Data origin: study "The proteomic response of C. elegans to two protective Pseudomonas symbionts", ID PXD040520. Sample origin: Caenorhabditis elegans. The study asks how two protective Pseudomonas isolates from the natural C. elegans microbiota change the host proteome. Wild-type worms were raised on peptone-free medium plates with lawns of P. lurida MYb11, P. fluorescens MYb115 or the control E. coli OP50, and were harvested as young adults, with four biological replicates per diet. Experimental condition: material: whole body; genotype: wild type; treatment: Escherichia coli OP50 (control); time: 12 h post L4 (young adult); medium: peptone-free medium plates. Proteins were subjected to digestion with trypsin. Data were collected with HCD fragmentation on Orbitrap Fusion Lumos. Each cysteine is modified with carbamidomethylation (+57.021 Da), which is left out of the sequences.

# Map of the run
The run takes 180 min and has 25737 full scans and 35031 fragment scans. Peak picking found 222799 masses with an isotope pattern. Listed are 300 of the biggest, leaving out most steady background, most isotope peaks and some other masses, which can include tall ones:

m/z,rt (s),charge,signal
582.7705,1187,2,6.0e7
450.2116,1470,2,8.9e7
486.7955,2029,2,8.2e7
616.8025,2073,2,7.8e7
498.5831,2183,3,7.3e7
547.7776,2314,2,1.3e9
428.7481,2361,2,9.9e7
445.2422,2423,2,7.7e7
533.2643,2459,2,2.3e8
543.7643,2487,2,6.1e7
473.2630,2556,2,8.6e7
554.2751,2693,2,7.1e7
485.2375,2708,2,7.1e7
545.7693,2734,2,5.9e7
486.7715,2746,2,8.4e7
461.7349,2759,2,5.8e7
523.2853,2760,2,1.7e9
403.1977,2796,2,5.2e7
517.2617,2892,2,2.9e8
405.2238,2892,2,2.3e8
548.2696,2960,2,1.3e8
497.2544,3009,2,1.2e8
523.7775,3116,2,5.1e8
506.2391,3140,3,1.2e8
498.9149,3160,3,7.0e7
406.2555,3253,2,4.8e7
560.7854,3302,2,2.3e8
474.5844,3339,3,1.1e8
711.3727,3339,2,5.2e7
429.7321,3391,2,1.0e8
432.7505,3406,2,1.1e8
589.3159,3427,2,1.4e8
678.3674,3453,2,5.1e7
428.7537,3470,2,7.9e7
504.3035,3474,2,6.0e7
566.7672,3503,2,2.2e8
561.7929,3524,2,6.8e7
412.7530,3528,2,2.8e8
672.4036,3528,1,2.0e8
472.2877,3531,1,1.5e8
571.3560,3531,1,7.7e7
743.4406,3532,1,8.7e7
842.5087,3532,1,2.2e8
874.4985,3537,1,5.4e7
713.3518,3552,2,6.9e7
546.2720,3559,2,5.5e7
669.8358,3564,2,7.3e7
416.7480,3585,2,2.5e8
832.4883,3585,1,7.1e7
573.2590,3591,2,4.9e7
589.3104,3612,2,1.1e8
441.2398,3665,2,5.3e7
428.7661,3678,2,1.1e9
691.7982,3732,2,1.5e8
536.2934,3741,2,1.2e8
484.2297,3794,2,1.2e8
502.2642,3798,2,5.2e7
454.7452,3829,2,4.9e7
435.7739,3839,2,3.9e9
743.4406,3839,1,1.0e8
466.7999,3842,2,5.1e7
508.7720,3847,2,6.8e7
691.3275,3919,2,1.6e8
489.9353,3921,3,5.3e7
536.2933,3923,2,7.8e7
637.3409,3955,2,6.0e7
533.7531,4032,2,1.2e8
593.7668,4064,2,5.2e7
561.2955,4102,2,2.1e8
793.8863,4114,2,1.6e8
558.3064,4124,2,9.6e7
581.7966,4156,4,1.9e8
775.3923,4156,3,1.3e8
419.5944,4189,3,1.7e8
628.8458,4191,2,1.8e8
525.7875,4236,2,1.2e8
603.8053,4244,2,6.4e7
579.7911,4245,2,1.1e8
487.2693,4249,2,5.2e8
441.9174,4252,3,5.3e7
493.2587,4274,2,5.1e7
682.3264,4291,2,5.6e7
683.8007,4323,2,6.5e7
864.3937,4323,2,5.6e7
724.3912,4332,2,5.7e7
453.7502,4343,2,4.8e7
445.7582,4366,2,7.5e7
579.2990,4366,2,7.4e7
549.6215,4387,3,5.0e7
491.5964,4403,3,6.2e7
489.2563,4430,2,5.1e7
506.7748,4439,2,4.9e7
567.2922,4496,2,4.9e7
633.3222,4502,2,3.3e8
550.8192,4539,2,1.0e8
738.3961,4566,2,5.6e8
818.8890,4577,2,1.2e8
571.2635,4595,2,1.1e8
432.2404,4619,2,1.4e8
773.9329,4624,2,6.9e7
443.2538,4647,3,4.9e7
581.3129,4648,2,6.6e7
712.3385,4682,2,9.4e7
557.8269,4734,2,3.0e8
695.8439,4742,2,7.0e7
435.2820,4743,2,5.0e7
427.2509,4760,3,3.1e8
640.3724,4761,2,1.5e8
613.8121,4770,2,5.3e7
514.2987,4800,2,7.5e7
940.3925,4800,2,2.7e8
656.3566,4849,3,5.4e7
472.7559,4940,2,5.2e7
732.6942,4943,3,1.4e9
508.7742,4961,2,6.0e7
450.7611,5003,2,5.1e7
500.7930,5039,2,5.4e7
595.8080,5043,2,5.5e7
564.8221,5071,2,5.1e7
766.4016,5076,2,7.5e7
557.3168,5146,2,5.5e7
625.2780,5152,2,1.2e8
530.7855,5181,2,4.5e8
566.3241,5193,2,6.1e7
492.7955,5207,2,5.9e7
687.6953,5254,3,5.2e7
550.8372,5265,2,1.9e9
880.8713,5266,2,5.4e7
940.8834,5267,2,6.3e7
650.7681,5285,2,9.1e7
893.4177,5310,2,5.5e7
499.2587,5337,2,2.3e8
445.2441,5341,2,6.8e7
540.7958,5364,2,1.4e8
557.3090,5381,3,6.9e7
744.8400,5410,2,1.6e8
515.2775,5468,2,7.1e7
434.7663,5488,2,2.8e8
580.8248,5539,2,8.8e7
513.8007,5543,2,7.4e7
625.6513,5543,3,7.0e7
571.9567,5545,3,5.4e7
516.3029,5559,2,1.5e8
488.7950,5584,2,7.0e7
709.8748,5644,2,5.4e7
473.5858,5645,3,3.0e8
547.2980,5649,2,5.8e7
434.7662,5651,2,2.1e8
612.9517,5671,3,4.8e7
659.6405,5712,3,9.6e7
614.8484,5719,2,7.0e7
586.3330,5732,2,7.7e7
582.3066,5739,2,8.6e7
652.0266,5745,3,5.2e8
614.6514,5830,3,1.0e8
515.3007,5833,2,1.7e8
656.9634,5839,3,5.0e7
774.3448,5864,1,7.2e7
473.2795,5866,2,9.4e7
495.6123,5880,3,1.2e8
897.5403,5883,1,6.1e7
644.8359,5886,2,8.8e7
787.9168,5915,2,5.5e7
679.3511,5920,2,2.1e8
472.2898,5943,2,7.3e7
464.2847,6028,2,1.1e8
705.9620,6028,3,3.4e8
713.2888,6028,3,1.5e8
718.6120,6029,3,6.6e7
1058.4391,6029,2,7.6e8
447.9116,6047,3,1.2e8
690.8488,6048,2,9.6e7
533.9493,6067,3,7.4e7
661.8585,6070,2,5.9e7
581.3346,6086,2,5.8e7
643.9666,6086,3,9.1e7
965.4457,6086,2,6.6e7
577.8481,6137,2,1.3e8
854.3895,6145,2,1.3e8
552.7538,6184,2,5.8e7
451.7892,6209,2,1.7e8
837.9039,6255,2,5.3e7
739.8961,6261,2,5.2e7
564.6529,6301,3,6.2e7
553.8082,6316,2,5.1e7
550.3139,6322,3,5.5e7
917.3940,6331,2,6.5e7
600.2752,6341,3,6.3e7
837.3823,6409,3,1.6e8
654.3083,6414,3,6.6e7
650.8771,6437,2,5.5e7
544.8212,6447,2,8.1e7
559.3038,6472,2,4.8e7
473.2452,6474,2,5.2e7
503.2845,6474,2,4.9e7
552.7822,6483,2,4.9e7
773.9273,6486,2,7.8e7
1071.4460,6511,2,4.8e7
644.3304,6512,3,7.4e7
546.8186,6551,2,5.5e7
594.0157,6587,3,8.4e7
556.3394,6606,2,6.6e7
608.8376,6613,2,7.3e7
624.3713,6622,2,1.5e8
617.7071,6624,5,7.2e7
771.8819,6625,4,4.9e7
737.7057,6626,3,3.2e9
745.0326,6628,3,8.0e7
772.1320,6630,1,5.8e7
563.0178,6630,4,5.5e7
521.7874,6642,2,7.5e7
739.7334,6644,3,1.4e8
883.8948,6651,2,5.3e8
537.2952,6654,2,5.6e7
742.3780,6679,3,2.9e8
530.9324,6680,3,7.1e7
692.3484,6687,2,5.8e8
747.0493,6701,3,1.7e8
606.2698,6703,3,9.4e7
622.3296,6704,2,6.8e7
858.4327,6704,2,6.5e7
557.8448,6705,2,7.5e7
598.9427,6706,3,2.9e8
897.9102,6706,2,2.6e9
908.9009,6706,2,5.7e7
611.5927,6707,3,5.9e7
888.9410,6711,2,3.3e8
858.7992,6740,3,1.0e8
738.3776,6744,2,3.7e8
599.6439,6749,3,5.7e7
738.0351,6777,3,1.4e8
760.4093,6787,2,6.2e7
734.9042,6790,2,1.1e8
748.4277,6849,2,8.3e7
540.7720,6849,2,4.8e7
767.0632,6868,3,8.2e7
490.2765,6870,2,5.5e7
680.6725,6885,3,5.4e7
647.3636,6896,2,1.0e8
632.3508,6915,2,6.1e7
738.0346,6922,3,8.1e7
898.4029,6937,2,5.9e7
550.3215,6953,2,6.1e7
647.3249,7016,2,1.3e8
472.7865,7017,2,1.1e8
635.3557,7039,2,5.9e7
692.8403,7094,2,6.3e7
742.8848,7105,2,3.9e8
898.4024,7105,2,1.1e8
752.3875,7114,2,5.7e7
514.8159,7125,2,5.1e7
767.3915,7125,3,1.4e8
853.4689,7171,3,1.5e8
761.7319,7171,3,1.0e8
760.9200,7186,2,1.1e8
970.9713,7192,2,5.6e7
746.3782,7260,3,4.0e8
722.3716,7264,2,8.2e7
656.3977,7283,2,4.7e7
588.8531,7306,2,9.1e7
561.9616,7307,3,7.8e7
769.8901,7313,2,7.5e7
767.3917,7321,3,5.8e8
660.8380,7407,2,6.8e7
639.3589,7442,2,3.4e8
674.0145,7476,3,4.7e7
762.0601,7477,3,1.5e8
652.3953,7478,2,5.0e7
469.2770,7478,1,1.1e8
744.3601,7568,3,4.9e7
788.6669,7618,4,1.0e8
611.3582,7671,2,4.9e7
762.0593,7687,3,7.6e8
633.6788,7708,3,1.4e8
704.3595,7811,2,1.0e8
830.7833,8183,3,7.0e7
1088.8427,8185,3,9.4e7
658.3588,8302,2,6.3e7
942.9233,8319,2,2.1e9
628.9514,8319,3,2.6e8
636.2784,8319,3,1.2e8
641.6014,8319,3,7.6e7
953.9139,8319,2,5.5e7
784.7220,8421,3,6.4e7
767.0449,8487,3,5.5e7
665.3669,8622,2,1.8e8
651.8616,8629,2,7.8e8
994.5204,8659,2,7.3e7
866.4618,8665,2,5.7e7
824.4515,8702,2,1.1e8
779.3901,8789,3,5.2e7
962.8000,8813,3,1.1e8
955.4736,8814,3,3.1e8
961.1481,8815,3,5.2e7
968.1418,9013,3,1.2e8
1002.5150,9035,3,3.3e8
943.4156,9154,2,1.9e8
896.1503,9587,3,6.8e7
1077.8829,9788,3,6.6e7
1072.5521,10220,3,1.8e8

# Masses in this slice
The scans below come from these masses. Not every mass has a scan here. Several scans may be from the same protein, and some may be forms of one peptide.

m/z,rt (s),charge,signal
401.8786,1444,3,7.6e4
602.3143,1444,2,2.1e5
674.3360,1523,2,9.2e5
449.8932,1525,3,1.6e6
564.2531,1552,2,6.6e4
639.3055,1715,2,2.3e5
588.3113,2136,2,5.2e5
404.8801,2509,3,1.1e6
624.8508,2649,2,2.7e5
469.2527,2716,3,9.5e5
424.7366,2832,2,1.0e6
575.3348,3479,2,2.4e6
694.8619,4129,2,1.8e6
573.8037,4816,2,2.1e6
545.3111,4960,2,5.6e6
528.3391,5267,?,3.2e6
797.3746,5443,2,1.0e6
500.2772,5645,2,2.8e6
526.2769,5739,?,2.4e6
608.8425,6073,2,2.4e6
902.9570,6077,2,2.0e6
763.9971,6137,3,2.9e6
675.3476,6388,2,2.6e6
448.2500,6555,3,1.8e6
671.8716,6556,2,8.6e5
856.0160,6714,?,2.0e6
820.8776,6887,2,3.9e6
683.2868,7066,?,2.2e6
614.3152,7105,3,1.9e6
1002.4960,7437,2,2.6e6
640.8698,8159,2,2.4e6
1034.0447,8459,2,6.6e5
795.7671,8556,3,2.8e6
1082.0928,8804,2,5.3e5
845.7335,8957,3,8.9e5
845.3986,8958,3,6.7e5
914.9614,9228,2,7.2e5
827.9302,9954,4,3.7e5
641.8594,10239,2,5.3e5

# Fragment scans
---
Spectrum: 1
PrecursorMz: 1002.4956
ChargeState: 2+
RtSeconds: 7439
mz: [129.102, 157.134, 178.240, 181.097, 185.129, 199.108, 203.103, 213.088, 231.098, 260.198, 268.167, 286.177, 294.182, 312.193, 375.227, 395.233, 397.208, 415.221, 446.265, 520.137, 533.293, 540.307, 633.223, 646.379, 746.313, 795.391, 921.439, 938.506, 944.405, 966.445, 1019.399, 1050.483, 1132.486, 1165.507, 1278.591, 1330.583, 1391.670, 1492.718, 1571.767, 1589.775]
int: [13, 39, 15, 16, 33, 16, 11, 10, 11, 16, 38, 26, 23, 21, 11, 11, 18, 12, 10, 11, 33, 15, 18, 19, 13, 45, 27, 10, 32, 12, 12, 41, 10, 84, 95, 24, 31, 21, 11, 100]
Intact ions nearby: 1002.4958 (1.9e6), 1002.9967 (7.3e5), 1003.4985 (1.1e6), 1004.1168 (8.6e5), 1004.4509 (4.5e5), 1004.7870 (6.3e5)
Ranked matches: {"AITEPTILDECDISADIK": "secure, 99%"}
From: Eukaryotic translation initiation factor 2 subunit 1 (eif-2alpha, Q9BKU3)
Fragment annotation:
y1-18	129.102
a2	157.134
int PT-18	181.097
b2	185.129
int PT	199.108
int TE-28	203.103
int TE-18	213.088
int TE	231.098
y2	260.198
b3-18	268.167
b3	286.177
int PTI-18	294.182
int PTI	312.193
y3	375.227
b4-18	397.208
b4	415.221
y4	446.265
int DECD	520.137
y5	533.293
int PTILD	540.307
y6	646.379
y14^2	795.391
y8	921.439
y9	1050.483
y10	1165.507
y11	1278.591
y12	1391.670
y13	1492.718
y14-18	1571.767
y14	1589.775

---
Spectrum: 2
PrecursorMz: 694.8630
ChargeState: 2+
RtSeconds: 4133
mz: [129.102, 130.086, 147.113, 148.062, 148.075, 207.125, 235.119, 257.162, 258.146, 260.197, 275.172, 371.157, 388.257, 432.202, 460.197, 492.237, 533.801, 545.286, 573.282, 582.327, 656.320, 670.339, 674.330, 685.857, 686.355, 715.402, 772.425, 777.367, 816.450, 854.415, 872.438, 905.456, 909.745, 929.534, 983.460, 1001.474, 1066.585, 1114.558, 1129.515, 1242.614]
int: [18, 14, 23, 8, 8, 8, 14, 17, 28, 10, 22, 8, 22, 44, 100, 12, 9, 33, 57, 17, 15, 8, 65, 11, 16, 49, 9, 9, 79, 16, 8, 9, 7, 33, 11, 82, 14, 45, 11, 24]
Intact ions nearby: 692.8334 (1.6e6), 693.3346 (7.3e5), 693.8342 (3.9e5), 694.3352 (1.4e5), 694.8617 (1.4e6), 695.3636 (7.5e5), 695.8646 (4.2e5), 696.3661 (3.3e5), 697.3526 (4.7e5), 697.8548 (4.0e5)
Ranked matches: {"[Gln->pyro-Glu]-QNPHITPTELQK": "secure, 99%"}
From: Calx-beta domain-containing protein (ncx-2, H2KYP2)
Fragment annotation:
y1-18	129.102
y1-17	130.086
y1	147.113
int PH-28	207.125
int PH	235.119
y2-18	257.162
y2-17	258.146
y2	275.172
y3	388.257
a4	432.202
b4	460.197
b9-18^2	492.237
y9^2	533.801
a5	545.286
b5	573.282
y10^2	582.327
b6-18	656.320
b6	674.330
p-18^2	685.857
p-17^2	686.355
y6	715.402
y7	816.450
b8-18	854.415
b8	872.438
y8	929.534
b9-18	983.460
b9	1001.474
y9	1066.585
b10	1114.558
b11	1242.614

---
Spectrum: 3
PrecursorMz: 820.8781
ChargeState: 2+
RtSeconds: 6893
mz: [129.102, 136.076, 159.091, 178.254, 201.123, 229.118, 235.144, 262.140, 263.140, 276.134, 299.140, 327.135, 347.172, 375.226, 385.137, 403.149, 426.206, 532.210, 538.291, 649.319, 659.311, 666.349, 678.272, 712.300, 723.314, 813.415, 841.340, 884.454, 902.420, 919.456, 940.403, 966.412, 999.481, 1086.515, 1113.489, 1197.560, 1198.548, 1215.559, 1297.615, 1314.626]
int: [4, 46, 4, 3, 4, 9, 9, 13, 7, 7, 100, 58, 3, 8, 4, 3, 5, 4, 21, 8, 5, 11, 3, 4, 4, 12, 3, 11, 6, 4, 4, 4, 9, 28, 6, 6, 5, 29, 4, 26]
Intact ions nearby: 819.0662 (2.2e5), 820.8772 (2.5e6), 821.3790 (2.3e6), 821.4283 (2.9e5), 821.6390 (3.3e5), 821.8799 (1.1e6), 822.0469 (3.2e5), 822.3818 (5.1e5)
Ranked matches: {"YYVESDAFQYIDK": "secure, 99%"}
From: Ras GTPase-activating protein-binding protein gtbp-1 (gtbp-1, Q21351)
Fragment annotation:
y1-18	129.102
immonium Y	136.076
int VE-28	201.123
int VE	229.118
int YV-28	235.144
y2	262.140
int YV	263.140
int FQ	276.134
a2	299.140
b2	327.135
int AFQ	347.172
y3	375.226
int ESDA	403.149
b3	426.206
y4	538.291
y5-17	649.319
y5	666.349
y6	813.415
y7	884.454
y8	999.481
y9	1086.515
y10	1215.559
y11	1314.626

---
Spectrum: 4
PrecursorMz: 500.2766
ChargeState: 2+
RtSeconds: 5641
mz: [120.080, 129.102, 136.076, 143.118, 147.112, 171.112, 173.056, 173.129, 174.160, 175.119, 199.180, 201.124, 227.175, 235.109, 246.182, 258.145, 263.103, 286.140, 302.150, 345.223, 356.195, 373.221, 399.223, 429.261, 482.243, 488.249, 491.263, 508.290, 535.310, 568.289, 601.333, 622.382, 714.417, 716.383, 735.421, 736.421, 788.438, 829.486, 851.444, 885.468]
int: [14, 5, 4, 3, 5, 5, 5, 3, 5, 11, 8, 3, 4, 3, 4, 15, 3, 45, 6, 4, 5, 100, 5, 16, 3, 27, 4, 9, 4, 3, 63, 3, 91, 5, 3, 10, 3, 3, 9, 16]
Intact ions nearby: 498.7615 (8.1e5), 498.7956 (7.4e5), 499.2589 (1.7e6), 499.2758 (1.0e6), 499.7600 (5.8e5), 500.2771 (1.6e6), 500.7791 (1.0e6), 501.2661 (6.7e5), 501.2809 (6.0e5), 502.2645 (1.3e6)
Ranked matches: {"DGIIIDPTR": "secure, 99%"}
From: Calx-beta domain-containing protein (ncx-2, H2KYP2)
Fragment annotation:
int GI-28	143.118
int GI	171.112
b2	173.056
y1	175.119
int II-28	199.180
int II	227.175
a3	258.145
b3	286.140
y3-17	356.195
y3	373.221
b4	399.223
y4	488.249
y5	601.333
y6	714.417

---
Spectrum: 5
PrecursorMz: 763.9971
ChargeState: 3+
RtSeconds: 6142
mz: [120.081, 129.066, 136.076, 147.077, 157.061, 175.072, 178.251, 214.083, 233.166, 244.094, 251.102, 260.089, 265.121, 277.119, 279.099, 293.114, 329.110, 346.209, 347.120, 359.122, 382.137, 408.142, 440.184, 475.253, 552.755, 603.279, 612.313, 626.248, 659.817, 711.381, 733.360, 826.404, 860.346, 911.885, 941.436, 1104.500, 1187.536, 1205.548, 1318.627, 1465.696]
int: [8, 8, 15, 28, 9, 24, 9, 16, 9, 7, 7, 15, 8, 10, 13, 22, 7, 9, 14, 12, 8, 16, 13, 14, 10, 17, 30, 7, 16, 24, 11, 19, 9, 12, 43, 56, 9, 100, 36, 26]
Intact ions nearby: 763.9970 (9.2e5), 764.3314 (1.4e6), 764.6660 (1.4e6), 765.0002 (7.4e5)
Ranked matches: {"SSGDADYEFLTYDDVHEQAK": "secure, 99%"}
From: Long-chain-fatty-acid--CoA ligase (acs-5, Q9XWD1)
Fragment annotation:
immonium F	120.081
immonium Y	136.076
a2	147.077
b2-18	157.061
b2	175.072
b3-18	214.083
int GDA	244.094
int DY-28	251.102
int SGD	260.089
int TY	265.121
int EF	277.119
int DY	279.099
int YE	293.114
b4-18	329.110
y3	346.209
b4	347.120
int GDAD	359.122
int DYE	408.142
int YEF	440.184
y4	475.253
y9^2	552.755
y10^2	603.279
y5	612.313
y11^2	659.817
y6	711.381
y12^2	733.360
y7	826.404
y8	941.436
y9	1104.500
y10-18	1187.536
y10	1205.548
y11	1318.627
y12	1465.696

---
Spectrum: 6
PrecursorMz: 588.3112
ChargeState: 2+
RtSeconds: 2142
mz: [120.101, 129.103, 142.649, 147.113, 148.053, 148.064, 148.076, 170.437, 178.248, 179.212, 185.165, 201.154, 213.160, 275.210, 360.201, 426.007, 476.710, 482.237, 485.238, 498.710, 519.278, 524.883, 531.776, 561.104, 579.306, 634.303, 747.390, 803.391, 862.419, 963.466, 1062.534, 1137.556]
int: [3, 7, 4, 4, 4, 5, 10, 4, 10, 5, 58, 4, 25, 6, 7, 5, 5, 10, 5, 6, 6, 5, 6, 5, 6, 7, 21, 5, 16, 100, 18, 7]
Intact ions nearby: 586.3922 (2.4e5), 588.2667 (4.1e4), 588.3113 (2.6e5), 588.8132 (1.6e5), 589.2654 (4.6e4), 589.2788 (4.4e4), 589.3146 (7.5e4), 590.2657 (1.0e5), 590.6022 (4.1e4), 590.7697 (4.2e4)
Ranked matches: {"IVTDIDDEKK": "secure, 99%"}
From: Eukaryotic translation initiation factor 2 subunit 1 (eif-2alpha, Q9BKU3)
Fragment annotation:
y1-18	129.103
y1	147.113
a2	185.165
b2	213.160
y2	275.210
y8^2	482.237
y4	519.278
y9^2	531.776
p-18^2	579.306
y5	634.303
y6	747.390
y7	862.419
y8	963.466
y9	1062.534

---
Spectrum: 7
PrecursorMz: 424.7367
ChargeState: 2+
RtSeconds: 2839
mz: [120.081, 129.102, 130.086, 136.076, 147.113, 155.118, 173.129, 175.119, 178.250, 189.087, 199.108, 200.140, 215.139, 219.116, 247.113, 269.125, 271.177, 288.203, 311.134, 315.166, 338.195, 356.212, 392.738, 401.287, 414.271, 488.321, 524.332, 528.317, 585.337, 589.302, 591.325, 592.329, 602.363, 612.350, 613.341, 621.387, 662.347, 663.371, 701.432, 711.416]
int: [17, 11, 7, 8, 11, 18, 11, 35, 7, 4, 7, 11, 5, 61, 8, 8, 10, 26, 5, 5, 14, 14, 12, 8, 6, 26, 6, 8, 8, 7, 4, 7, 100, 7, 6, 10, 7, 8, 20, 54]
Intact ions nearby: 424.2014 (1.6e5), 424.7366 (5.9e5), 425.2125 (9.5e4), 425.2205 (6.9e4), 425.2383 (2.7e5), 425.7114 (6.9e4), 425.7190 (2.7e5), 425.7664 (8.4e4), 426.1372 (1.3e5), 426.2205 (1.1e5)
Ranked matches: {"M[Oxidation]VNSILR": "secure, 99%"}
From: Eukaryotic translation initiation factor 2 subunit 1 (eif-2alpha, Q9BKU3)
Fragment annotation:
y1	175.119
a2	219.116
b2	247.113
y2-17	271.177
y2	288.203
int NSI	315.166
p-64^2	392.738
y3	401.287
y4	488.321
y5-17	585.337
y5	602.363
y6	701.432

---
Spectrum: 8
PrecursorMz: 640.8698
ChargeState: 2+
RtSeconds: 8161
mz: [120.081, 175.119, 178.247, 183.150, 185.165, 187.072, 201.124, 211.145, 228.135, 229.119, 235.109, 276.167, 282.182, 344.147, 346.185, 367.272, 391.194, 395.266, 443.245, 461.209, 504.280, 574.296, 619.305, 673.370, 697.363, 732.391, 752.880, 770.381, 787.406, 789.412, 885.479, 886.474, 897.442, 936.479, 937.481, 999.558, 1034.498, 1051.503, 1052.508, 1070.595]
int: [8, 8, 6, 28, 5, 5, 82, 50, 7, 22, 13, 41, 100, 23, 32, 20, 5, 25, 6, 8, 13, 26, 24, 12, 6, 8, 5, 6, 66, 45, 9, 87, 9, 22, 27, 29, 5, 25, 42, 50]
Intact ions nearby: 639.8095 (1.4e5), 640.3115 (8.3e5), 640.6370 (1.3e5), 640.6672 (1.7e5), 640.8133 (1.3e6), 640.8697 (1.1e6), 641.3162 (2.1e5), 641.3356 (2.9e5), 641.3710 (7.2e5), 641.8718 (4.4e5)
Ranked matches: {"[Delta:H(2)C(2)]-LAAIVNVIDGNR": "probable, 85%"}
From: Large ribosomal subunit protein eL14 (rpl-14, Q9XVE9)
Fragment annotation:
y1	175.119
a2	183.150
int ID-28	201.124
b2	211.145
int ID	229.119
b3	282.182
y3	346.185
a4	367.272
b4	395.266
y4	461.209
y5	574.296
y6	673.370
y7-17	770.381
y7	787.406
y8	886.474
y9	999.558
y10	1070.595

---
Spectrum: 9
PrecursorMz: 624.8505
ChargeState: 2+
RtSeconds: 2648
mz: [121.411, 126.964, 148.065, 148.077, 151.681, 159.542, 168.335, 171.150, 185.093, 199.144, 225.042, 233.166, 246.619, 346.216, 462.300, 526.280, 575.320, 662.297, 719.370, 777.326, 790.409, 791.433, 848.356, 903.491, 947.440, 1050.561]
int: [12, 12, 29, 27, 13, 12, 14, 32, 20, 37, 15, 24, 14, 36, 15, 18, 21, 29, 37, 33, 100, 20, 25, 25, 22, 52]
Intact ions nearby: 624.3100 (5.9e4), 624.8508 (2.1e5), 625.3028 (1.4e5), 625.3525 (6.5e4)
Ranked matches: {"VVFIASGKDQGK": "probable, 90%"}
From: Large ribosomal subunit protein eL14 (rpl-14, Q9XVE9)
Fragment annotation:
a2	171.150
b2	199.144
b3	346.216
y5	575.320
y7	719.370
y8	790.409
y9	903.491
y10	1050.561

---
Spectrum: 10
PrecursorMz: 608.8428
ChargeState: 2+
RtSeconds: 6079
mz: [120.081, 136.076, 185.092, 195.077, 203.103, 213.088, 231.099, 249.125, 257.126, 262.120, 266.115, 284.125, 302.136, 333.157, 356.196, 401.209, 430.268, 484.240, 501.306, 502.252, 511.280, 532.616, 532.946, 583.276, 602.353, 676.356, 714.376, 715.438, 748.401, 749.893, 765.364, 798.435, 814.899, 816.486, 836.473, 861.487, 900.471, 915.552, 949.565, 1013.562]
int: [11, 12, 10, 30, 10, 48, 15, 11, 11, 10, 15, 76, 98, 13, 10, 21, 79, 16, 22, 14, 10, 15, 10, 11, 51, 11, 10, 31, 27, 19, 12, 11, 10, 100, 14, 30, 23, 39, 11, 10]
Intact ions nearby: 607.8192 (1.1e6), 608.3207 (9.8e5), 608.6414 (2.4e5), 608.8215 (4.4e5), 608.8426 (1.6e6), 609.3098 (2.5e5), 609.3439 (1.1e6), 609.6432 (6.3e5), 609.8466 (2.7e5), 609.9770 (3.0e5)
Ranked matches: {"[Acetyl]-STAVTITAPSVK": "secure, 99%"}
From: Eukaryotic translation initiation factor 3 subunit H (eif-3.H, O01974)
Fragment annotation:
int PS	185.092
a2	203.103
b2-18	213.088
b2	231.099
b3-18	284.125
b3	302.136
b4	401.209
y4	430.268
b5-18	484.240
y5	501.306
b5	502.252
y6	602.353
y7	715.438
y8	816.486
y9	915.552

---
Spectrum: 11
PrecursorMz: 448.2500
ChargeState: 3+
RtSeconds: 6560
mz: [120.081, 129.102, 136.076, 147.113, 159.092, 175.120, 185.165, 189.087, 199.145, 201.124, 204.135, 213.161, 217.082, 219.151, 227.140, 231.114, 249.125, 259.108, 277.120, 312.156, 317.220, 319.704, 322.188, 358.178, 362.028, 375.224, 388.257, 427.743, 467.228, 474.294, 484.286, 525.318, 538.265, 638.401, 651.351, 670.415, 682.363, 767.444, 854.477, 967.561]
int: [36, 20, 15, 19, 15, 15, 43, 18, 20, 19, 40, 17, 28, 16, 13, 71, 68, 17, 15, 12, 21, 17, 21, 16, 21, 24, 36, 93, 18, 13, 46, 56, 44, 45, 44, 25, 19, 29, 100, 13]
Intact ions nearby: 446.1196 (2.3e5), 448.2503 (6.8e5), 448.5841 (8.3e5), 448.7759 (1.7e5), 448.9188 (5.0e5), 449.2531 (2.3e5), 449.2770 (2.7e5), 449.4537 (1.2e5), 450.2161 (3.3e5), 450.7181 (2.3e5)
Ranked matches: {"EFVLSELHAIGK": "secure, 99%"}
From: Long-chain-fatty-acid--CoA ligase (acs-5, Q9XWD1)
Fragment annotation:
immonium F	120.081
y1-18	129.102
y1	147.113
int VL-28	185.165
int SE-28	189.087
int LS	201.124
y2	204.135
int VL	213.161
int SE	217.082
a2	249.125
b2-18	259.108
b2	277.120
y3	317.220
y6^2	319.704
int LHA	322.188
b3-18	358.178
y7-18^2	375.224
y4	388.257
y8^2	427.743
int SELH	467.228
y9^2	484.286
y5	525.318
y6	638.401
y7	767.444
y8	854.477
y9	967.561

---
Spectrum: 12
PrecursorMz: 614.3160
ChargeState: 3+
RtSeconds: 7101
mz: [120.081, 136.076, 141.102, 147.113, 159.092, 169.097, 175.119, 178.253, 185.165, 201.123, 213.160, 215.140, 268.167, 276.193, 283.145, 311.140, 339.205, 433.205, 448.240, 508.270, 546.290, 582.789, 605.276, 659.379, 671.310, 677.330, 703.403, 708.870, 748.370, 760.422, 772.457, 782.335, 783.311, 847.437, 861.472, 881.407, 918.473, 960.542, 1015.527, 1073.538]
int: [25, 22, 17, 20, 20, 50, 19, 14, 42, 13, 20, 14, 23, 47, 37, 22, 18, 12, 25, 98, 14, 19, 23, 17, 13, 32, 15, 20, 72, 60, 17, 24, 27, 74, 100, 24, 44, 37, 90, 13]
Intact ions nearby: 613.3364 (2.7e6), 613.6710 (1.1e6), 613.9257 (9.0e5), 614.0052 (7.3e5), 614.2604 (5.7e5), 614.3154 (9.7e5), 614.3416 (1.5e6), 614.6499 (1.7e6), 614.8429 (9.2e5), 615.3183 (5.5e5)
Ranked matches: {"FYLDDQVVTGSQEIVK": "secure, 99%"}
From: Ras GTPase-activating protein-binding protein gtbp-1 (gtbp-1, Q21351)
Fragment annotation:
immonium F	120.081
immonium Y	136.076
y1	147.113
a2	283.145
b2	311.140
y6	703.403
y7	760.422
b6	782.335
y15^2	847.437
y8	861.472
b7	881.407
y9	960.542

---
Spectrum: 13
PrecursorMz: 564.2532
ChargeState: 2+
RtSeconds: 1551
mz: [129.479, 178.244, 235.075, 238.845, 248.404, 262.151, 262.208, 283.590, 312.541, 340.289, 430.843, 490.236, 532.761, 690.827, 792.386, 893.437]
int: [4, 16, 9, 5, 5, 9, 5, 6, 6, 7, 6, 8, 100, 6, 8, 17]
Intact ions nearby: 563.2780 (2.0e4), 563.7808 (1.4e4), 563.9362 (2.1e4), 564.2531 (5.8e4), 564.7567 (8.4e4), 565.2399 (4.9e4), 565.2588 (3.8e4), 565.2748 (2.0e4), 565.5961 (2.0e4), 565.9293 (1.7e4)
Ranked matches: {"SM[Oxidation]TGSSLADSR": "probable, 90%"}
From: Yeast SEC homolog (sec-24.2, Q23368)
Fragment annotation:
b2	235.075
y2	262.151
y8	792.386
y9	893.437

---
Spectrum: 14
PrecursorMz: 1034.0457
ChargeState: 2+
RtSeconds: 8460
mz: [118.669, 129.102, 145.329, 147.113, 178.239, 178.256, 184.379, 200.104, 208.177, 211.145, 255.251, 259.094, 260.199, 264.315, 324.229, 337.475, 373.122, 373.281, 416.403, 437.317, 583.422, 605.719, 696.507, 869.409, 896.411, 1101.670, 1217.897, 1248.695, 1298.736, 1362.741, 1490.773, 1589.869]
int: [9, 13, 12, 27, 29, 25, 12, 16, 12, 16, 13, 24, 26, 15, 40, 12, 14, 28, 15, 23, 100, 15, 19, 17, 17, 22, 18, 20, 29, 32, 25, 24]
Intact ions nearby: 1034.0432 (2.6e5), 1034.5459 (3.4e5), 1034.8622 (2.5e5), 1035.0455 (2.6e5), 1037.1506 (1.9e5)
Ranked matches: {"AAGLTYQNM[Oxidation]FEELPIIIK": "secure, 99%"}
From: Eukaryotic translation initiation factor 3 subunit H (eif-3.H, O01974)
Fragment annotation:
y1-18	129.102
y1	147.113
b3	200.104
int LP	211.145
int EE	259.094
y2	260.199
int LPI	324.229
y3	373.281
int LPII	437.317
y5	583.422
y6	696.507
y9	1101.670
y10	1248.695
y11-64	1298.736
y11	1362.741
y13-64	1589.869

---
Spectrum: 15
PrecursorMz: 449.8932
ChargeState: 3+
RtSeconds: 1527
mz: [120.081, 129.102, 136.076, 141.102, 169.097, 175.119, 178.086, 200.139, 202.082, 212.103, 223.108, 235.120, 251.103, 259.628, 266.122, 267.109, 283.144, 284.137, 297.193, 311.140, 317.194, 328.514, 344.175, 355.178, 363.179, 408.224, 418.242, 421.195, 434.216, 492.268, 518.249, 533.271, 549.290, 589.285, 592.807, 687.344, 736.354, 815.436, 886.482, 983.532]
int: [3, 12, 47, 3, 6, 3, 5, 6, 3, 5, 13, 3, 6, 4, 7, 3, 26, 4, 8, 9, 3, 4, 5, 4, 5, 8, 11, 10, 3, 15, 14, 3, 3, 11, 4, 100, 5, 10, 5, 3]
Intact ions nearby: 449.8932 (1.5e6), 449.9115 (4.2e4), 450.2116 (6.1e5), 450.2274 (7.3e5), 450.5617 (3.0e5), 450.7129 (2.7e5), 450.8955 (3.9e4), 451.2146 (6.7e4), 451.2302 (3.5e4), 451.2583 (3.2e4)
Ranked matches: {"YSNPAKPGDTAAR": "secure, 99%"}
From: Cytochrome c oxidase subunit 4 (CELE_F36A2.7, P90860)
Fragment annotation:
immonium Y	136.076
int PA-28	141.102
int PA	169.097
y1	175.119
int AK	200.139
int SN	202.082
int NP	212.103
a2	223.108
b2	251.103
int PAK	297.193
y3	317.194
y10^3	328.514
y7^2	344.175
y8^2	408.224
y4	418.242
y10^2	492.268
y5	533.271
y11^2	549.290
y12^2	592.807
y7	687.344
y8	815.436
y9	886.482
y10	983.532

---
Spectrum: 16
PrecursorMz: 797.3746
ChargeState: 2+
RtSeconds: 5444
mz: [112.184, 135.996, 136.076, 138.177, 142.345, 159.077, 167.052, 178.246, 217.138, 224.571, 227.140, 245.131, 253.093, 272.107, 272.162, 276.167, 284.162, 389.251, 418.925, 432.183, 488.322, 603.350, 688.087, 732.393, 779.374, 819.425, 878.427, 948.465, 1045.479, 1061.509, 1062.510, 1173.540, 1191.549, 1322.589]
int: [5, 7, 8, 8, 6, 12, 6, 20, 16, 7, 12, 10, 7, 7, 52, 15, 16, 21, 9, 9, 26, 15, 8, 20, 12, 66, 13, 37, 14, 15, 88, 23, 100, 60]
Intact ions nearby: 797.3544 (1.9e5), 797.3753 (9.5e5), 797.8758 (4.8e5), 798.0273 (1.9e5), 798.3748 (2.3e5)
Ranked matches: {"SALMENESEDVLTR": "secure, 99%"}
From: Long-chain-fatty-acid--CoA ligase (acs-5, Q9XWD1)
Fragment annotation:
b2	159.077
int LM-28	217.138
int LM	245.131
b3	272.162
y2	276.167
y3	389.251
y4	488.322
y5	603.350
y6	732.393
y7	819.425
y8	948.465
y9-17	1045.479
y9	1062.510
y10-18	1173.540
y10	1191.549
y11	1322.589

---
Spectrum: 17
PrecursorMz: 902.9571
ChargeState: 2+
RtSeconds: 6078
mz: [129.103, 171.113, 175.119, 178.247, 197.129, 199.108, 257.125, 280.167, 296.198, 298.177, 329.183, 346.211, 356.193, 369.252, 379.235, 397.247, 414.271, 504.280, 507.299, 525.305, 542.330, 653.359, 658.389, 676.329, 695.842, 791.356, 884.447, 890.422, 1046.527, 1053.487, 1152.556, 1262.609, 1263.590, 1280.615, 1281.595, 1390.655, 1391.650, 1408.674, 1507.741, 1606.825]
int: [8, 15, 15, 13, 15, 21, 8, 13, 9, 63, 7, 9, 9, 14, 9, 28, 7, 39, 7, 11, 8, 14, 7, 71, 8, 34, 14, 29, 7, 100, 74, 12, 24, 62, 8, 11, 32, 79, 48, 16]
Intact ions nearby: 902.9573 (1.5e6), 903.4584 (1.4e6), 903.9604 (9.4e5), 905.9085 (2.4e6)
Ranked matches: {"TPVVQQVYVDGDSLER": "secure, 99%"}
From: Long-chain-fatty-acid--CoA ligase (acs-5, Q9XWD1)
Fragment annotation:
a2	171.113
y1	175.119
int PV	197.129
b2	199.108
int QQ	257.125
b3-18	280.167
int PVV	296.198
b3	298.177
int VQQ	356.193
a4	369.252
b4-18	379.235
b4	397.247
y4	504.280
b5-18	507.299
b5	525.305
b6	653.359
y6	676.329
y12-18^2	695.842
y7	791.356
y8	890.422
y9	1053.487
y10	1152.556
y11-18	1262.609
y11-17	1263.590
y11	1280.615
y12-18	1390.655
y12-17	1391.650
y12	1408.674
y13	1507.741
y14	1606.825

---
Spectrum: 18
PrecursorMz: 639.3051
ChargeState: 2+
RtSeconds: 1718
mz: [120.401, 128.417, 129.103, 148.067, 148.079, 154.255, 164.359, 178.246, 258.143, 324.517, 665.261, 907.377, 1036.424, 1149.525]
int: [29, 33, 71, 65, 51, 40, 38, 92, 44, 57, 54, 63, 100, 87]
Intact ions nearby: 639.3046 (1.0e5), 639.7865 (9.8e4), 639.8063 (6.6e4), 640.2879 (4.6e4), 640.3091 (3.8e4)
Ranked matches: {"KIEEICNDEK": "probable, 90%"}
From: Long-chain-fatty-acid--CoA ligase (acs-5, Q9XWD1)
Fragment annotation:
y1-18	129.103
y2-18	258.143
y5	665.261
y7	907.377
y8	1036.424
y9	1149.525

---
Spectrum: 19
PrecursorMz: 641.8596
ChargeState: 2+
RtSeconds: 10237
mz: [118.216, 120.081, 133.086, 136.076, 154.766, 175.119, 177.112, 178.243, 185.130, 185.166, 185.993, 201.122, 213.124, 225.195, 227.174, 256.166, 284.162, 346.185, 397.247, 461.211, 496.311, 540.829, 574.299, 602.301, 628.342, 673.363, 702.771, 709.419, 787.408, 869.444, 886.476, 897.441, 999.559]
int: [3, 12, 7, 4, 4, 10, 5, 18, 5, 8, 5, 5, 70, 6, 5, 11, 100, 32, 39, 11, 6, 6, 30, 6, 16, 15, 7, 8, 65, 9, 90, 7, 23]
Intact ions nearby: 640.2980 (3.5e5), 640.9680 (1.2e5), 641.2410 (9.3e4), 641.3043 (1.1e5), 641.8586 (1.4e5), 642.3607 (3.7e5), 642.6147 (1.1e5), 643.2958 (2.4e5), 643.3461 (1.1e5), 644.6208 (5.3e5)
Against scan 8, this peptide measures about 1.98 Da heavier. Shared peaks include scan 8's y1, y3, y4, y5, y6, y7, y8 and y9. Shifted by that mass: that scan's b2 to 213.124, b3 to 284.162, b4 to 397.247.
Ranked matches: {"[Formyl]-LAAIVNVIDGNR": "probable, 90%"}
From: Large ribosomal subunit protein eL14 (rpl-14, Q9XVE9)
Fragment annotation:
y1	175.119
a2	185.130
b2	213.124
a3	256.166
b3	284.162
y3	346.185
b4	397.247
y4	461.211
b5	496.311
y5	574.299
y6	673.363
b7	709.419
y7	787.408
y8-17	869.444
y8	886.476
y9	999.559

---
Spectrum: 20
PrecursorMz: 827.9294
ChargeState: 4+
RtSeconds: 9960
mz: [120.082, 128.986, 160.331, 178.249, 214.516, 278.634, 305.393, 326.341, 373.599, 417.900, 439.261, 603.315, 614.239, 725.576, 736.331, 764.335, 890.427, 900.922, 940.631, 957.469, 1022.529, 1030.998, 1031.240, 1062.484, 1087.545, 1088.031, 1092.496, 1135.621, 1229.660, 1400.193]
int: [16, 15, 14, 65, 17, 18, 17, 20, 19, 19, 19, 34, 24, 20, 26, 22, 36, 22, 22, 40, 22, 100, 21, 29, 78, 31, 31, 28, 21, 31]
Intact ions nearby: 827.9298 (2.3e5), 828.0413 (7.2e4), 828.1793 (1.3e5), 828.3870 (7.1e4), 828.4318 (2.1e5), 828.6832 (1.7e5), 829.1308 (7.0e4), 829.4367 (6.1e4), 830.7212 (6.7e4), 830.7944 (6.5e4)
Ranked matches: {"AIDPIIDLGNLLFIDREPIQGDASEGLEER": "probable, 90%"}
From: Ribosome biogenesis regulatory protein homolog (rrsr-1, Q9XVT0)
Fragment annotation:
immonium F	120.082
y5	603.315
y8	890.427
y16^2	900.922
y17^2	957.469
y18^2	1030.998
y10	1062.484
y19^2	1087.545
b11	1135.621
y25^2	1400.193

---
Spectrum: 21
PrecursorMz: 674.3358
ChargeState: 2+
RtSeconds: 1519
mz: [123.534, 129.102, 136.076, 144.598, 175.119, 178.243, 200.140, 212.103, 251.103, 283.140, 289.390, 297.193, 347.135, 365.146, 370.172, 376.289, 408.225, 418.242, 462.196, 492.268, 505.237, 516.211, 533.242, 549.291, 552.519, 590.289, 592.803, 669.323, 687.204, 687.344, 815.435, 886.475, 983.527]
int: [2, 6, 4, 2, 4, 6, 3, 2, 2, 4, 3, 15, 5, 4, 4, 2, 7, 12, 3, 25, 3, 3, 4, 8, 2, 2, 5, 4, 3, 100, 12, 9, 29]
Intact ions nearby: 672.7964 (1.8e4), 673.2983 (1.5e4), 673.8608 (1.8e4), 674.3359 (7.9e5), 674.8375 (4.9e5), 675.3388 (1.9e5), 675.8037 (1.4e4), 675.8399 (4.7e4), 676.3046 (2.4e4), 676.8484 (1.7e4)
The same neutral mass as scan 15, at another charge and at about the same time. The peaks in common include that scan's y7, y8, y8^2, y9, y10, y10^2, y11^2 and y12^2.
Ranked matches: {"YSNPAKPGDTAAR": "secure, 99%"}
From: Cytochrome c oxidase subunit 4 (CELE_F36A2.7, P90860)
Fragment annotation:
immonium Y	136.076
y1	175.119
int AK	200.140
int NP	212.103
b2	251.103
int NPA	283.140
int PAK	297.193
b3-18	347.135
b3	365.146
int SNPA	370.172
y8^2	408.225
y4	418.242
b4	462.196
y10^2	492.268
a5	505.237
b5-17	516.211
b5	533.242
y11^2	549.291
y6	590.289
y12^2	592.803
y7	687.344
y8	815.435
y9	886.475
y10	983.527

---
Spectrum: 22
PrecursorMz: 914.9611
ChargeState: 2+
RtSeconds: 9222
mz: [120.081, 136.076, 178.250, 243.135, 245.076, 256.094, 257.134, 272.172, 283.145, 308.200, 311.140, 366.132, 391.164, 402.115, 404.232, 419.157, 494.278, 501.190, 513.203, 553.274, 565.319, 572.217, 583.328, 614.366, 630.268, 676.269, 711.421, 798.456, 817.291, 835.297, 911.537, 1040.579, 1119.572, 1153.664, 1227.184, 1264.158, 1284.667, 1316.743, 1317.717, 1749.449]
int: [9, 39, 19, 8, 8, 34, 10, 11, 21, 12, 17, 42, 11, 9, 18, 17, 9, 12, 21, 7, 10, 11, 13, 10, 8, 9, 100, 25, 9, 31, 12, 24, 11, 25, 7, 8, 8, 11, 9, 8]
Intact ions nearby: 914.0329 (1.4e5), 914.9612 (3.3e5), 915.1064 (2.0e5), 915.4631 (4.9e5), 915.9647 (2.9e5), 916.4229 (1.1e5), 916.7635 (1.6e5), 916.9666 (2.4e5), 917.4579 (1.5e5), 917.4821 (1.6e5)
Ranked matches: {"SDYFYIELSPPIWAK": "secure, 99%"}
From: Calx-beta domain-containing protein (ncx-2, H2KYP2)
Fragment annotation:
immonium F	120.081
immonium Y	136.076
int IE	243.135
int YF-28	283.145
int PPI	308.200
int YF	311.140
b3	366.132
y3	404.232
int PPIW	494.278
b4	513.203
int PPIWA	565.319
y5	614.366
b5	676.269
y6	711.421
y7	798.456
y8	911.537
y9	1040.579
y10	1153.664
y11	1316.743

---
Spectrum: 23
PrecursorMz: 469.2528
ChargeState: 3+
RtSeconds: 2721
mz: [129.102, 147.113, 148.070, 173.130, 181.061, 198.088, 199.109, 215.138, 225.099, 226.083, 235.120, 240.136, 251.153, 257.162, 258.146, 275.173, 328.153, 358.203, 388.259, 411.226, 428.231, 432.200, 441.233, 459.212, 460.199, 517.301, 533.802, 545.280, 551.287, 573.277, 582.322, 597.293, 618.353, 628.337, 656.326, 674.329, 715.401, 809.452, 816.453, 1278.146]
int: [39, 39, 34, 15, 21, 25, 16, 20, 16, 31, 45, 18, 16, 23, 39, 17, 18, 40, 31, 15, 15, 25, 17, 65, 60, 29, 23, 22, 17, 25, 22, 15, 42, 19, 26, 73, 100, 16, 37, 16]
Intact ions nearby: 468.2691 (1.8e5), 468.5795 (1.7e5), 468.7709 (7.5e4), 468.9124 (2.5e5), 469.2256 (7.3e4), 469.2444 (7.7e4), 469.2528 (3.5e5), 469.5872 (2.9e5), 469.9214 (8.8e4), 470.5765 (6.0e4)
Relative to scan 2, this peptide measures about 17.03 Da heavier. Shared peaks include that scan's y1, y2, y3, y6, y7, y9^2 and y10^2.
Ranked matches: {"QNPHITPTELQK": "secure, 99%"}
From: Calx-beta domain-containing protein (ncx-2, H2KYP2)
Fragment annotation:
y1-18	129.102
y1	147.113
int TP	199.109
int IT	215.138
b2-18	225.099
b2-17	226.083
int PH	235.120
int HI	251.153
y2-18	257.162
y2-17	258.146
y2	275.173
int PTE	328.153
y6^2	358.203
y3	388.259
b4-18	459.212
b4-17	460.199
y4	517.301
y9^2	533.802
b5-17	573.277
y10^2	582.322
y5	618.353
b6-17	674.329
y6	715.401
y7	816.453

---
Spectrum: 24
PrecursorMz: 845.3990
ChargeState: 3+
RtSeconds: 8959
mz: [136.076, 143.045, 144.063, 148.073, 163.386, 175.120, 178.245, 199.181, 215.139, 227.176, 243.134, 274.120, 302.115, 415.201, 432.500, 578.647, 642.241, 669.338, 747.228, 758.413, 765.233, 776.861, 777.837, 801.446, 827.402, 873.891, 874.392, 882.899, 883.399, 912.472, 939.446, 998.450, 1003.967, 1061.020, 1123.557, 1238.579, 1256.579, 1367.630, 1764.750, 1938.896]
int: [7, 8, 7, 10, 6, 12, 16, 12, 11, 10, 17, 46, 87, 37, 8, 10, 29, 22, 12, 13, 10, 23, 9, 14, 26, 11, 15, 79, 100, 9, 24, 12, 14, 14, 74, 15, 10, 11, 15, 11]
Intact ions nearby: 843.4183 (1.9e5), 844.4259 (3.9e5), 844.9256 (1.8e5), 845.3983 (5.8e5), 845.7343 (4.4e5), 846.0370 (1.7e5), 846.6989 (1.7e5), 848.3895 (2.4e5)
Ranked matches: {"DWLIEIPDNAEDPNKDFFAER": "secure, 99%"}
From: Ribosome biogenesis regulatory protein homolog (rrsr-1, Q9XVT0)
Fragment annotation:
y1	175.120
int LI-28	199.181
int IE-28	215.139
int LI	227.176
int IE	243.134
a2	274.120
b2	302.115
b3	415.201
int PDNAED	642.241
y5	669.338
y13^2	776.861
y15-18^2	873.891
y15-17^2	874.392
y15^2	882.899
y15^2 iso1	883.399
y7	912.472
y16^2	939.446
b17-17^2	998.450
y17^2	1003.967
y9	1123.557
y10	1238.579
y11	1367.630

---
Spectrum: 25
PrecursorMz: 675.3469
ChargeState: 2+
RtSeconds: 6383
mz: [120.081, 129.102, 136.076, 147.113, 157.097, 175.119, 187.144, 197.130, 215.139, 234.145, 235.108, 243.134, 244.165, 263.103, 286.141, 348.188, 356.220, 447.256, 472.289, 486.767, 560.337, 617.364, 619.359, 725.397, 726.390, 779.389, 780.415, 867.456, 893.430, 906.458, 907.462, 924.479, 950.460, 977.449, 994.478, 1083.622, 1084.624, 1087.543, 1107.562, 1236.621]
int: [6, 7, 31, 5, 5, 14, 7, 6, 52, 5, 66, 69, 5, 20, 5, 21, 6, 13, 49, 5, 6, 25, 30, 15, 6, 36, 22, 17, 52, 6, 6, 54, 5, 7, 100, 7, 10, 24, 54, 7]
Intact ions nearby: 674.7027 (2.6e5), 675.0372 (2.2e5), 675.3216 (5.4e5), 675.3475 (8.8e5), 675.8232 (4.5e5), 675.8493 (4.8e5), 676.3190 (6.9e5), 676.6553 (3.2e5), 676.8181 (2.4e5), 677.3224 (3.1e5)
Ranked matches: {"LEITNCFPTVR": "secure, 99%"}
From: Eukaryotic translation initiation factor 3 subunit H (eif-3.H, O01974)
Fragment annotation:
immonium F	120.081
y1	175.119
a2	215.139
b2	243.134
b3	356.220
y4	472.289
y5	619.359
y6	779.389
y7	893.430
y8-17	977.449
y8	994.478
y9	1107.562
Likely interfering peptide: DFYGSYGLVNSK/2 at m/z 675.32, with y1 147.113, y2 234.145, b2 263.103, y3 348.188, y4 447.256, y5 560.337, y6 617.364, y8 867.456, y9 924.479, y10 1087.543

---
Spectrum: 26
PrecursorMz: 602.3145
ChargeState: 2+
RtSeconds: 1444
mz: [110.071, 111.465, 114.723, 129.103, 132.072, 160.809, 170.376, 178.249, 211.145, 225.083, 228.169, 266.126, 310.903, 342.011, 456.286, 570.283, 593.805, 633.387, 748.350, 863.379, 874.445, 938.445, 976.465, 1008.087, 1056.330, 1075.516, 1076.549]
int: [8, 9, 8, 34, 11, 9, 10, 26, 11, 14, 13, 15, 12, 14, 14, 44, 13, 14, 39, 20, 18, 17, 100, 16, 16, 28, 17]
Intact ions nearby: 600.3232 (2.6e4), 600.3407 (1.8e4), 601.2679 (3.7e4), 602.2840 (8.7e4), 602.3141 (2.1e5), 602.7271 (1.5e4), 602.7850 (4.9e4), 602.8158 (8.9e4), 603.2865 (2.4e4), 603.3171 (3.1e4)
Ranked matches: {"KVLDSPNDTSK": "probable, 90%"}
From: Ras GTPase-activating protein-binding protein gtbp-1 (gtbp-1, Q21351)
Fragment annotation:
y1-18	129.103
b2-17	211.145
b2	228.169
b4	456.286
p-17^2	593.805
y7	748.350
y8	863.379
y9	976.465
y10	1075.516

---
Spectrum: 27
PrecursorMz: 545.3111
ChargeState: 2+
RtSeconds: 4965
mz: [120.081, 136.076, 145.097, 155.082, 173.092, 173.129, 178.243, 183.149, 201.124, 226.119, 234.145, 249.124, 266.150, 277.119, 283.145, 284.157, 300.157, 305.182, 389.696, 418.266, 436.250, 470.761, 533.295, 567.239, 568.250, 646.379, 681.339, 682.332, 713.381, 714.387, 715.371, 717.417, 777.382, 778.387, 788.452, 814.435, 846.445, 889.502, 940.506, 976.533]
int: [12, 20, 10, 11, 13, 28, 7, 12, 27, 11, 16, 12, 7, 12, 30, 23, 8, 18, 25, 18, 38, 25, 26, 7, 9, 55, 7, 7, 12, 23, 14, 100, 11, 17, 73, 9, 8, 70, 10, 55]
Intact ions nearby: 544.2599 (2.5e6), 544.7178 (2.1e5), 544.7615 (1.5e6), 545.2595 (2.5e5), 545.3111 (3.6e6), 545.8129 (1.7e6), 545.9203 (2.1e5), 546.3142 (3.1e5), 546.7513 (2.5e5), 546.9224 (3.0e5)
Ranked matches: {"LSTAALDLASK": "secure, 99%"}
From: Eukaryotic translation initiation factor 3 subunit H (eif-3.H, O01974)
Fragment annotation:
int TA-28	145.097
int TA-18	155.082
int TA	173.092
a2	173.129
b2	201.124
y2	234.145
int ALD	300.157
y3	305.182
y4	418.266
y9-18^2	436.250
y5	533.295
y6	646.379
y7	717.417
y8	788.452
y9	889.502
y10	976.533

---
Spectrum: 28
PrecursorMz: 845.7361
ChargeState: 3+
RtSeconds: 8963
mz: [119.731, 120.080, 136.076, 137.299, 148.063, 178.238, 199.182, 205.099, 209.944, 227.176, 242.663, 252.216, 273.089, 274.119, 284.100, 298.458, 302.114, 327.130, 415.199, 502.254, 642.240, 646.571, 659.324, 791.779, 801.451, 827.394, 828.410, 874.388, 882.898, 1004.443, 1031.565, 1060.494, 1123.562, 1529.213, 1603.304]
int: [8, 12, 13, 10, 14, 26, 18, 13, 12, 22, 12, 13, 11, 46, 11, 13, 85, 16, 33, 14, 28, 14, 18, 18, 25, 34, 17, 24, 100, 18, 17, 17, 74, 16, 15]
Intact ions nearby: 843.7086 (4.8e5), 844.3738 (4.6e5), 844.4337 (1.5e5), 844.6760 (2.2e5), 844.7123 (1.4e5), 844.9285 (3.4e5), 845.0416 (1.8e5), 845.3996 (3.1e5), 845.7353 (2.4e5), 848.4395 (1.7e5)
Ranked matches: {"DWLIEIPDNAEDPNKDFFAER isolated at M+1": "uncertain, 60%"}
From: Ribosome biogenesis regulatory protein homolog (rrsr-1, Q9XVT0), if the peptide is right
Fragment annotation:
immonium F	120.080
int LI-28	199.182
int LI	227.176
a2	274.119
b2	302.114
int PDN	327.130
b3	415.199
int PDNAED	642.240
y15-17^2	874.388
y15^2	882.898
y18^2	1060.494
y9	1123.562

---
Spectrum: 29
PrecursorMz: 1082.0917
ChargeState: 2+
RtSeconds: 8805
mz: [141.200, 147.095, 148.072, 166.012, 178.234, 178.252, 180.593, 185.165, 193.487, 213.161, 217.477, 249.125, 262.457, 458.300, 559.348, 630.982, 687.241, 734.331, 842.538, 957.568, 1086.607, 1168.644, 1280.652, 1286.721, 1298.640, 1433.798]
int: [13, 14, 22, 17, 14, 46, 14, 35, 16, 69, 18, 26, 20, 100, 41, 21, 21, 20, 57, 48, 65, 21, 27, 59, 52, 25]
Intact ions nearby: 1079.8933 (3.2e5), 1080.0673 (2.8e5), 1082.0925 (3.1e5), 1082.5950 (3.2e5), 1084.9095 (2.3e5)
Ranked matches: {"VILTSDTFTVEN[Deamidated]GLLTPTLK": "probable, 90%"}
From: Long-chain-fatty-acid--CoA ligase (acs-5, Q9XWD1)
Fragment annotation:
a2	185.165
b2	213.161
int TF	249.125
y4	458.300
y5	559.348
y8	842.538
y9	957.568
y10	1086.607
y11-17	1168.644
y12	1286.721
y13	1433.798

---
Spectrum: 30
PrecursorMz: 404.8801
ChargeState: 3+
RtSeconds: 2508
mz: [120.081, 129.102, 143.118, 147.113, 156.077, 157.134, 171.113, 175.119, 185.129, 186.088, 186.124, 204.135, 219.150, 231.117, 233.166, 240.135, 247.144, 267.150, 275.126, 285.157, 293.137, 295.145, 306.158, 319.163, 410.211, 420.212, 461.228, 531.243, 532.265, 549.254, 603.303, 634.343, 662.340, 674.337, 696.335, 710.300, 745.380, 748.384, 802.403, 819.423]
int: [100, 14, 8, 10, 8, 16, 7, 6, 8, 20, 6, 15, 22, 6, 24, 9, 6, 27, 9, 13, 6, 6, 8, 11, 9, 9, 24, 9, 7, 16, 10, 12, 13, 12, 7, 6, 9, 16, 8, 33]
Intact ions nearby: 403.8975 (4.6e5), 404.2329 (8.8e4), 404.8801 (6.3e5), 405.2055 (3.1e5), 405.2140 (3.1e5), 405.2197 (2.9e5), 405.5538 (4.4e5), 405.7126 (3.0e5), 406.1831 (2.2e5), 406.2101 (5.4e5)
Ranked matches: {"FFVANTEKEK": "secure, 99%"}
From: Ras GTPase-activating protein-binding protein gtbp-1 (gtbp-1, Q21351)
Fragment annotation:
immonium F	120.081
y1-18	129.102
int VA-28	143.118
y1	147.113
int VA	171.113
int AN	186.088
int FV-28	219.150
int FV	247.144
y4^2	267.150
int VAN	285.157
b2	295.145
y7^2	410.211
y5	634.343
y6	748.384
y7-17	802.403
y7	819.423
Likely interfering peptide: AIANVAAAAPAHH/3 at m/z 405.22, with y1 156.077, b2 185.129, y2 293.137, y4 461.228, y5 532.265, y6 603.303, y7 674.337, y8 745.380

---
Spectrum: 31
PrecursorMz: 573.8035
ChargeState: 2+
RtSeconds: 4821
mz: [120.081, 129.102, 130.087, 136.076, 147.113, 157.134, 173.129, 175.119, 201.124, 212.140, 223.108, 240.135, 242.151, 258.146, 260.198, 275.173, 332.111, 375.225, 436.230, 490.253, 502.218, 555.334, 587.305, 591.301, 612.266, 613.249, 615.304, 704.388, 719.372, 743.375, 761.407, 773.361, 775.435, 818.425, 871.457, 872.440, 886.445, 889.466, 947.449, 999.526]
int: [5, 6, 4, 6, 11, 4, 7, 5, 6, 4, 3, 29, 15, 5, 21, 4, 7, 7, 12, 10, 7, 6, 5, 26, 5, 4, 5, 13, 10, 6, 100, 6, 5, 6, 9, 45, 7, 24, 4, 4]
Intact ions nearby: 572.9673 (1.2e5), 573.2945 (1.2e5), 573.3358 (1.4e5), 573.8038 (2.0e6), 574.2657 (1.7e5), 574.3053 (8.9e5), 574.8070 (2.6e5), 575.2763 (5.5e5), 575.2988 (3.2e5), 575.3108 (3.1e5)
Ranked matches: {"GSIQGLTDDIK": "secure, 99%"}
From: Long-chain-fatty-acid--CoA ligase (acs-5, Q9XWD1)
Fragment annotation:
y1-18	129.102
y1-17	130.087
y1	147.113
int SI-28	173.129
int SI	201.124
b3-18	240.135
int IQ	242.151
b3	258.146
y2	260.198
int TDD	332.111
y3	375.225
y8-18^2	436.230
y4	490.253
y5	591.301
y6	704.388
y7	761.407
y8-18	871.457
y8-17	872.440
y8	889.466

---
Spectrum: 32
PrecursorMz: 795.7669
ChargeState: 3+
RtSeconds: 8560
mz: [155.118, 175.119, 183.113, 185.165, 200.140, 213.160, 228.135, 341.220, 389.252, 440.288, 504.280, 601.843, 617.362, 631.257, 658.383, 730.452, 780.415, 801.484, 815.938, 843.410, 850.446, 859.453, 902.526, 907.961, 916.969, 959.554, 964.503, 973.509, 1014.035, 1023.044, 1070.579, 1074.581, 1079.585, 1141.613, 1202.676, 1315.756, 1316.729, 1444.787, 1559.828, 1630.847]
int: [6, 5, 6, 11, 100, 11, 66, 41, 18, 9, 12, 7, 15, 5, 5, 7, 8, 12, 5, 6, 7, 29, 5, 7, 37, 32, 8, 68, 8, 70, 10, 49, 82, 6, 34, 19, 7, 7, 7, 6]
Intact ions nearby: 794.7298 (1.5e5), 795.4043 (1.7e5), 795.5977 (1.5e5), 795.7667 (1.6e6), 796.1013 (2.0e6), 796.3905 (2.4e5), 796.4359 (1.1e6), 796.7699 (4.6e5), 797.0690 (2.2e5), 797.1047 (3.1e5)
Ranked matches: {"NIIVIDSADELKDGTAIIDTIR": "secure, 99%"}
From: Long-chain-fatty-acid--CoA ligase (acs-5, Q9XWD1)
Fragment annotation:
y1	175.119
int IV-28	185.165
a2	200.140
int IV	213.160
b2	228.135
b3	341.220
y3	389.252
b4	440.288
y4	504.280
y11^2	601.843
y5	617.362
y12^2	658.383
y6	730.452
y14^2	780.415
y7	801.484
y15^2	815.938
y16-18^2	850.446
y16^2	859.453
y8	902.526
y17-18^2	907.961
y17^2	916.969
y9	959.554
y18-18^2	964.503
y18^2	973.509
y19-18^2	1014.035
y19^2	1023.044
y20-18^2	1070.579
y10	1074.581
y20^2	1079.585
y11	1202.676
y12	1315.756
y13	1444.787
y14	1559.828

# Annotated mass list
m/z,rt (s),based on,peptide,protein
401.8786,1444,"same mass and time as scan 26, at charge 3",KVLDSPNDTSK,gtbp-1
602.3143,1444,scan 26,KVLDSPNDTSK,gtbp-1
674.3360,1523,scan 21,YSNPAKPGDTAAR,Cytochrome c oxidase subunit 4 (P90860)
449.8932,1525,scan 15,YSNPAKPGDTAAR,Cytochrome c oxidase subunit 4 (P90860)
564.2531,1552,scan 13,SM[Oxidation]TGSSLADSR,sec-24.2
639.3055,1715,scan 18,KIEEICNDEK,acs-5
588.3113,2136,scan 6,IVTDIDDEKK,eif-2alpha
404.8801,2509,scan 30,FFVANTEKEK,gtbp-1
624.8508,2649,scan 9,VVFIASGKDQGK,rpl-14
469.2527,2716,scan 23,QNPHITPTELQK,ncx-2
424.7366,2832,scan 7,M[Oxidation]VNSILR,eif-2alpha
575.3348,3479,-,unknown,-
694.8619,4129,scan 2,[Gln->pyro-Glu]-QNPHITPTELQK,ncx-2
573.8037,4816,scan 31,GSIQGLTDDIK,acs-5
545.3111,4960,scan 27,LSTAALDLASK,eif-3.H
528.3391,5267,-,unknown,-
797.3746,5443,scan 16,SALMENESEDVLTR,acs-5
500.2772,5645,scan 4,DGIIIDPTR,ncx-2
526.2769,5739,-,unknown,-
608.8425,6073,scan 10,[Acetyl]-STAVTITAPSVK,eif-3.H
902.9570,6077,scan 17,TPVVQQVYVDGDSLER,acs-5
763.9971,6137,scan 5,SSGDADYEFLTYDDVHEQAK,acs-5
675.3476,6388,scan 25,LEITNCFPTVR,eif-3.H
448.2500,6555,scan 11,EFVLSELHAIGK,acs-5
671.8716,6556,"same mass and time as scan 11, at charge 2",EFVLSELHAIGK,acs-5
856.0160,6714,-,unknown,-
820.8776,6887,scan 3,YYVESDAFQYIDK,gtbp-1
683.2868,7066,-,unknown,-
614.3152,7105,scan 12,FYLDDQVVTGSQEIVK,gtbp-1
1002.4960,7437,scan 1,AITEPTILDECDISADIK,eif-2alpha
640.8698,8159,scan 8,[Delta:H(2)C(2)]-LAAIVNVIDGNR,rpl-14
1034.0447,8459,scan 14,AAGLTYQNM[Oxidation]FEELPIIIK,eif-3.H
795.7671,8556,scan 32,NIIVIDSADELKDGTAIIDTIR,acs-5
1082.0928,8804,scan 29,VILTSDTFTVEN[Deamidated]GLLTPTLK,acs-5
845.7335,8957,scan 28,DWLIEIPDNAEDPNKDFFAER isolated at M+1 (uncertain),"rrsr-1, if the peptide is right"
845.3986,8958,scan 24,DWLIEIPDNAEDPNKDFFAER,rrsr-1
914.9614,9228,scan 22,SDYFYIELSPPIWAK,ncx-2
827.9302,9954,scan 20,AIDPIIDLGNLLFIDREPIQGDASEGLEER,rrsr-1
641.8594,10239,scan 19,[Formyl]-LAAIVNVIDGNR,rpl-14

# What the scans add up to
- Scans 1, 6 and 7: 3 peptides of Eukaryotic translation initiation factor 2 subunit 1 (eif-2alpha, Q9BKU3). These scans cover residues 104-110, 152-169 and 273-282 of its 342 residues.
- Scans 2, 4, 22 and 23: 3 peptides of Calx-beta domain-containing protein (ncx-2, H2KYP2). These scans cover residues 296-307, 461-469 and 575-589 of its 975 residues.
- Scans 3, 12, 26 and 30: 4 peptides of Ras GTPase-activating protein-binding protein gtbp-1 (gtbp-1, Q21351). These scans cover residues 65-80, 134-156 and 367-377 of its 473 residues.
- Scans 5, 11, 16, 17, 18, 29, 31 and 32: 8 peptides of Long-chain-fatty-acid--CoA ligase (acs-5, Q9XWD1). These scans cover residues 54-67, 96-115, 206-227, 331-341, 567-582, 608-617, 620-631 and 644-663 of its 687 residues.
- Scans 8, 9 and 19: 2 peptides of Large ribosomal subunit protein eL14 (rpl-14, Q9XVE9). These scans cover residues 12-35 of its 135 residues.
- Scans 10, 14, 25 and 27: 4 peptides of Eukaryotic translation initiation factor 3 subunit H (eif-3.H, O01974). These scans cover residues 2-13, 60-70, 162-172 and 182-199 of its 365 residues.
- Scans 20 and 24: 2 peptides of Ribosome biogenesis regulatory protein homolog (rrsr-1, Q9XVT0). These scans cover residues 11-40 and 131-151 of its 333 residues. Scan 28 may belong here too.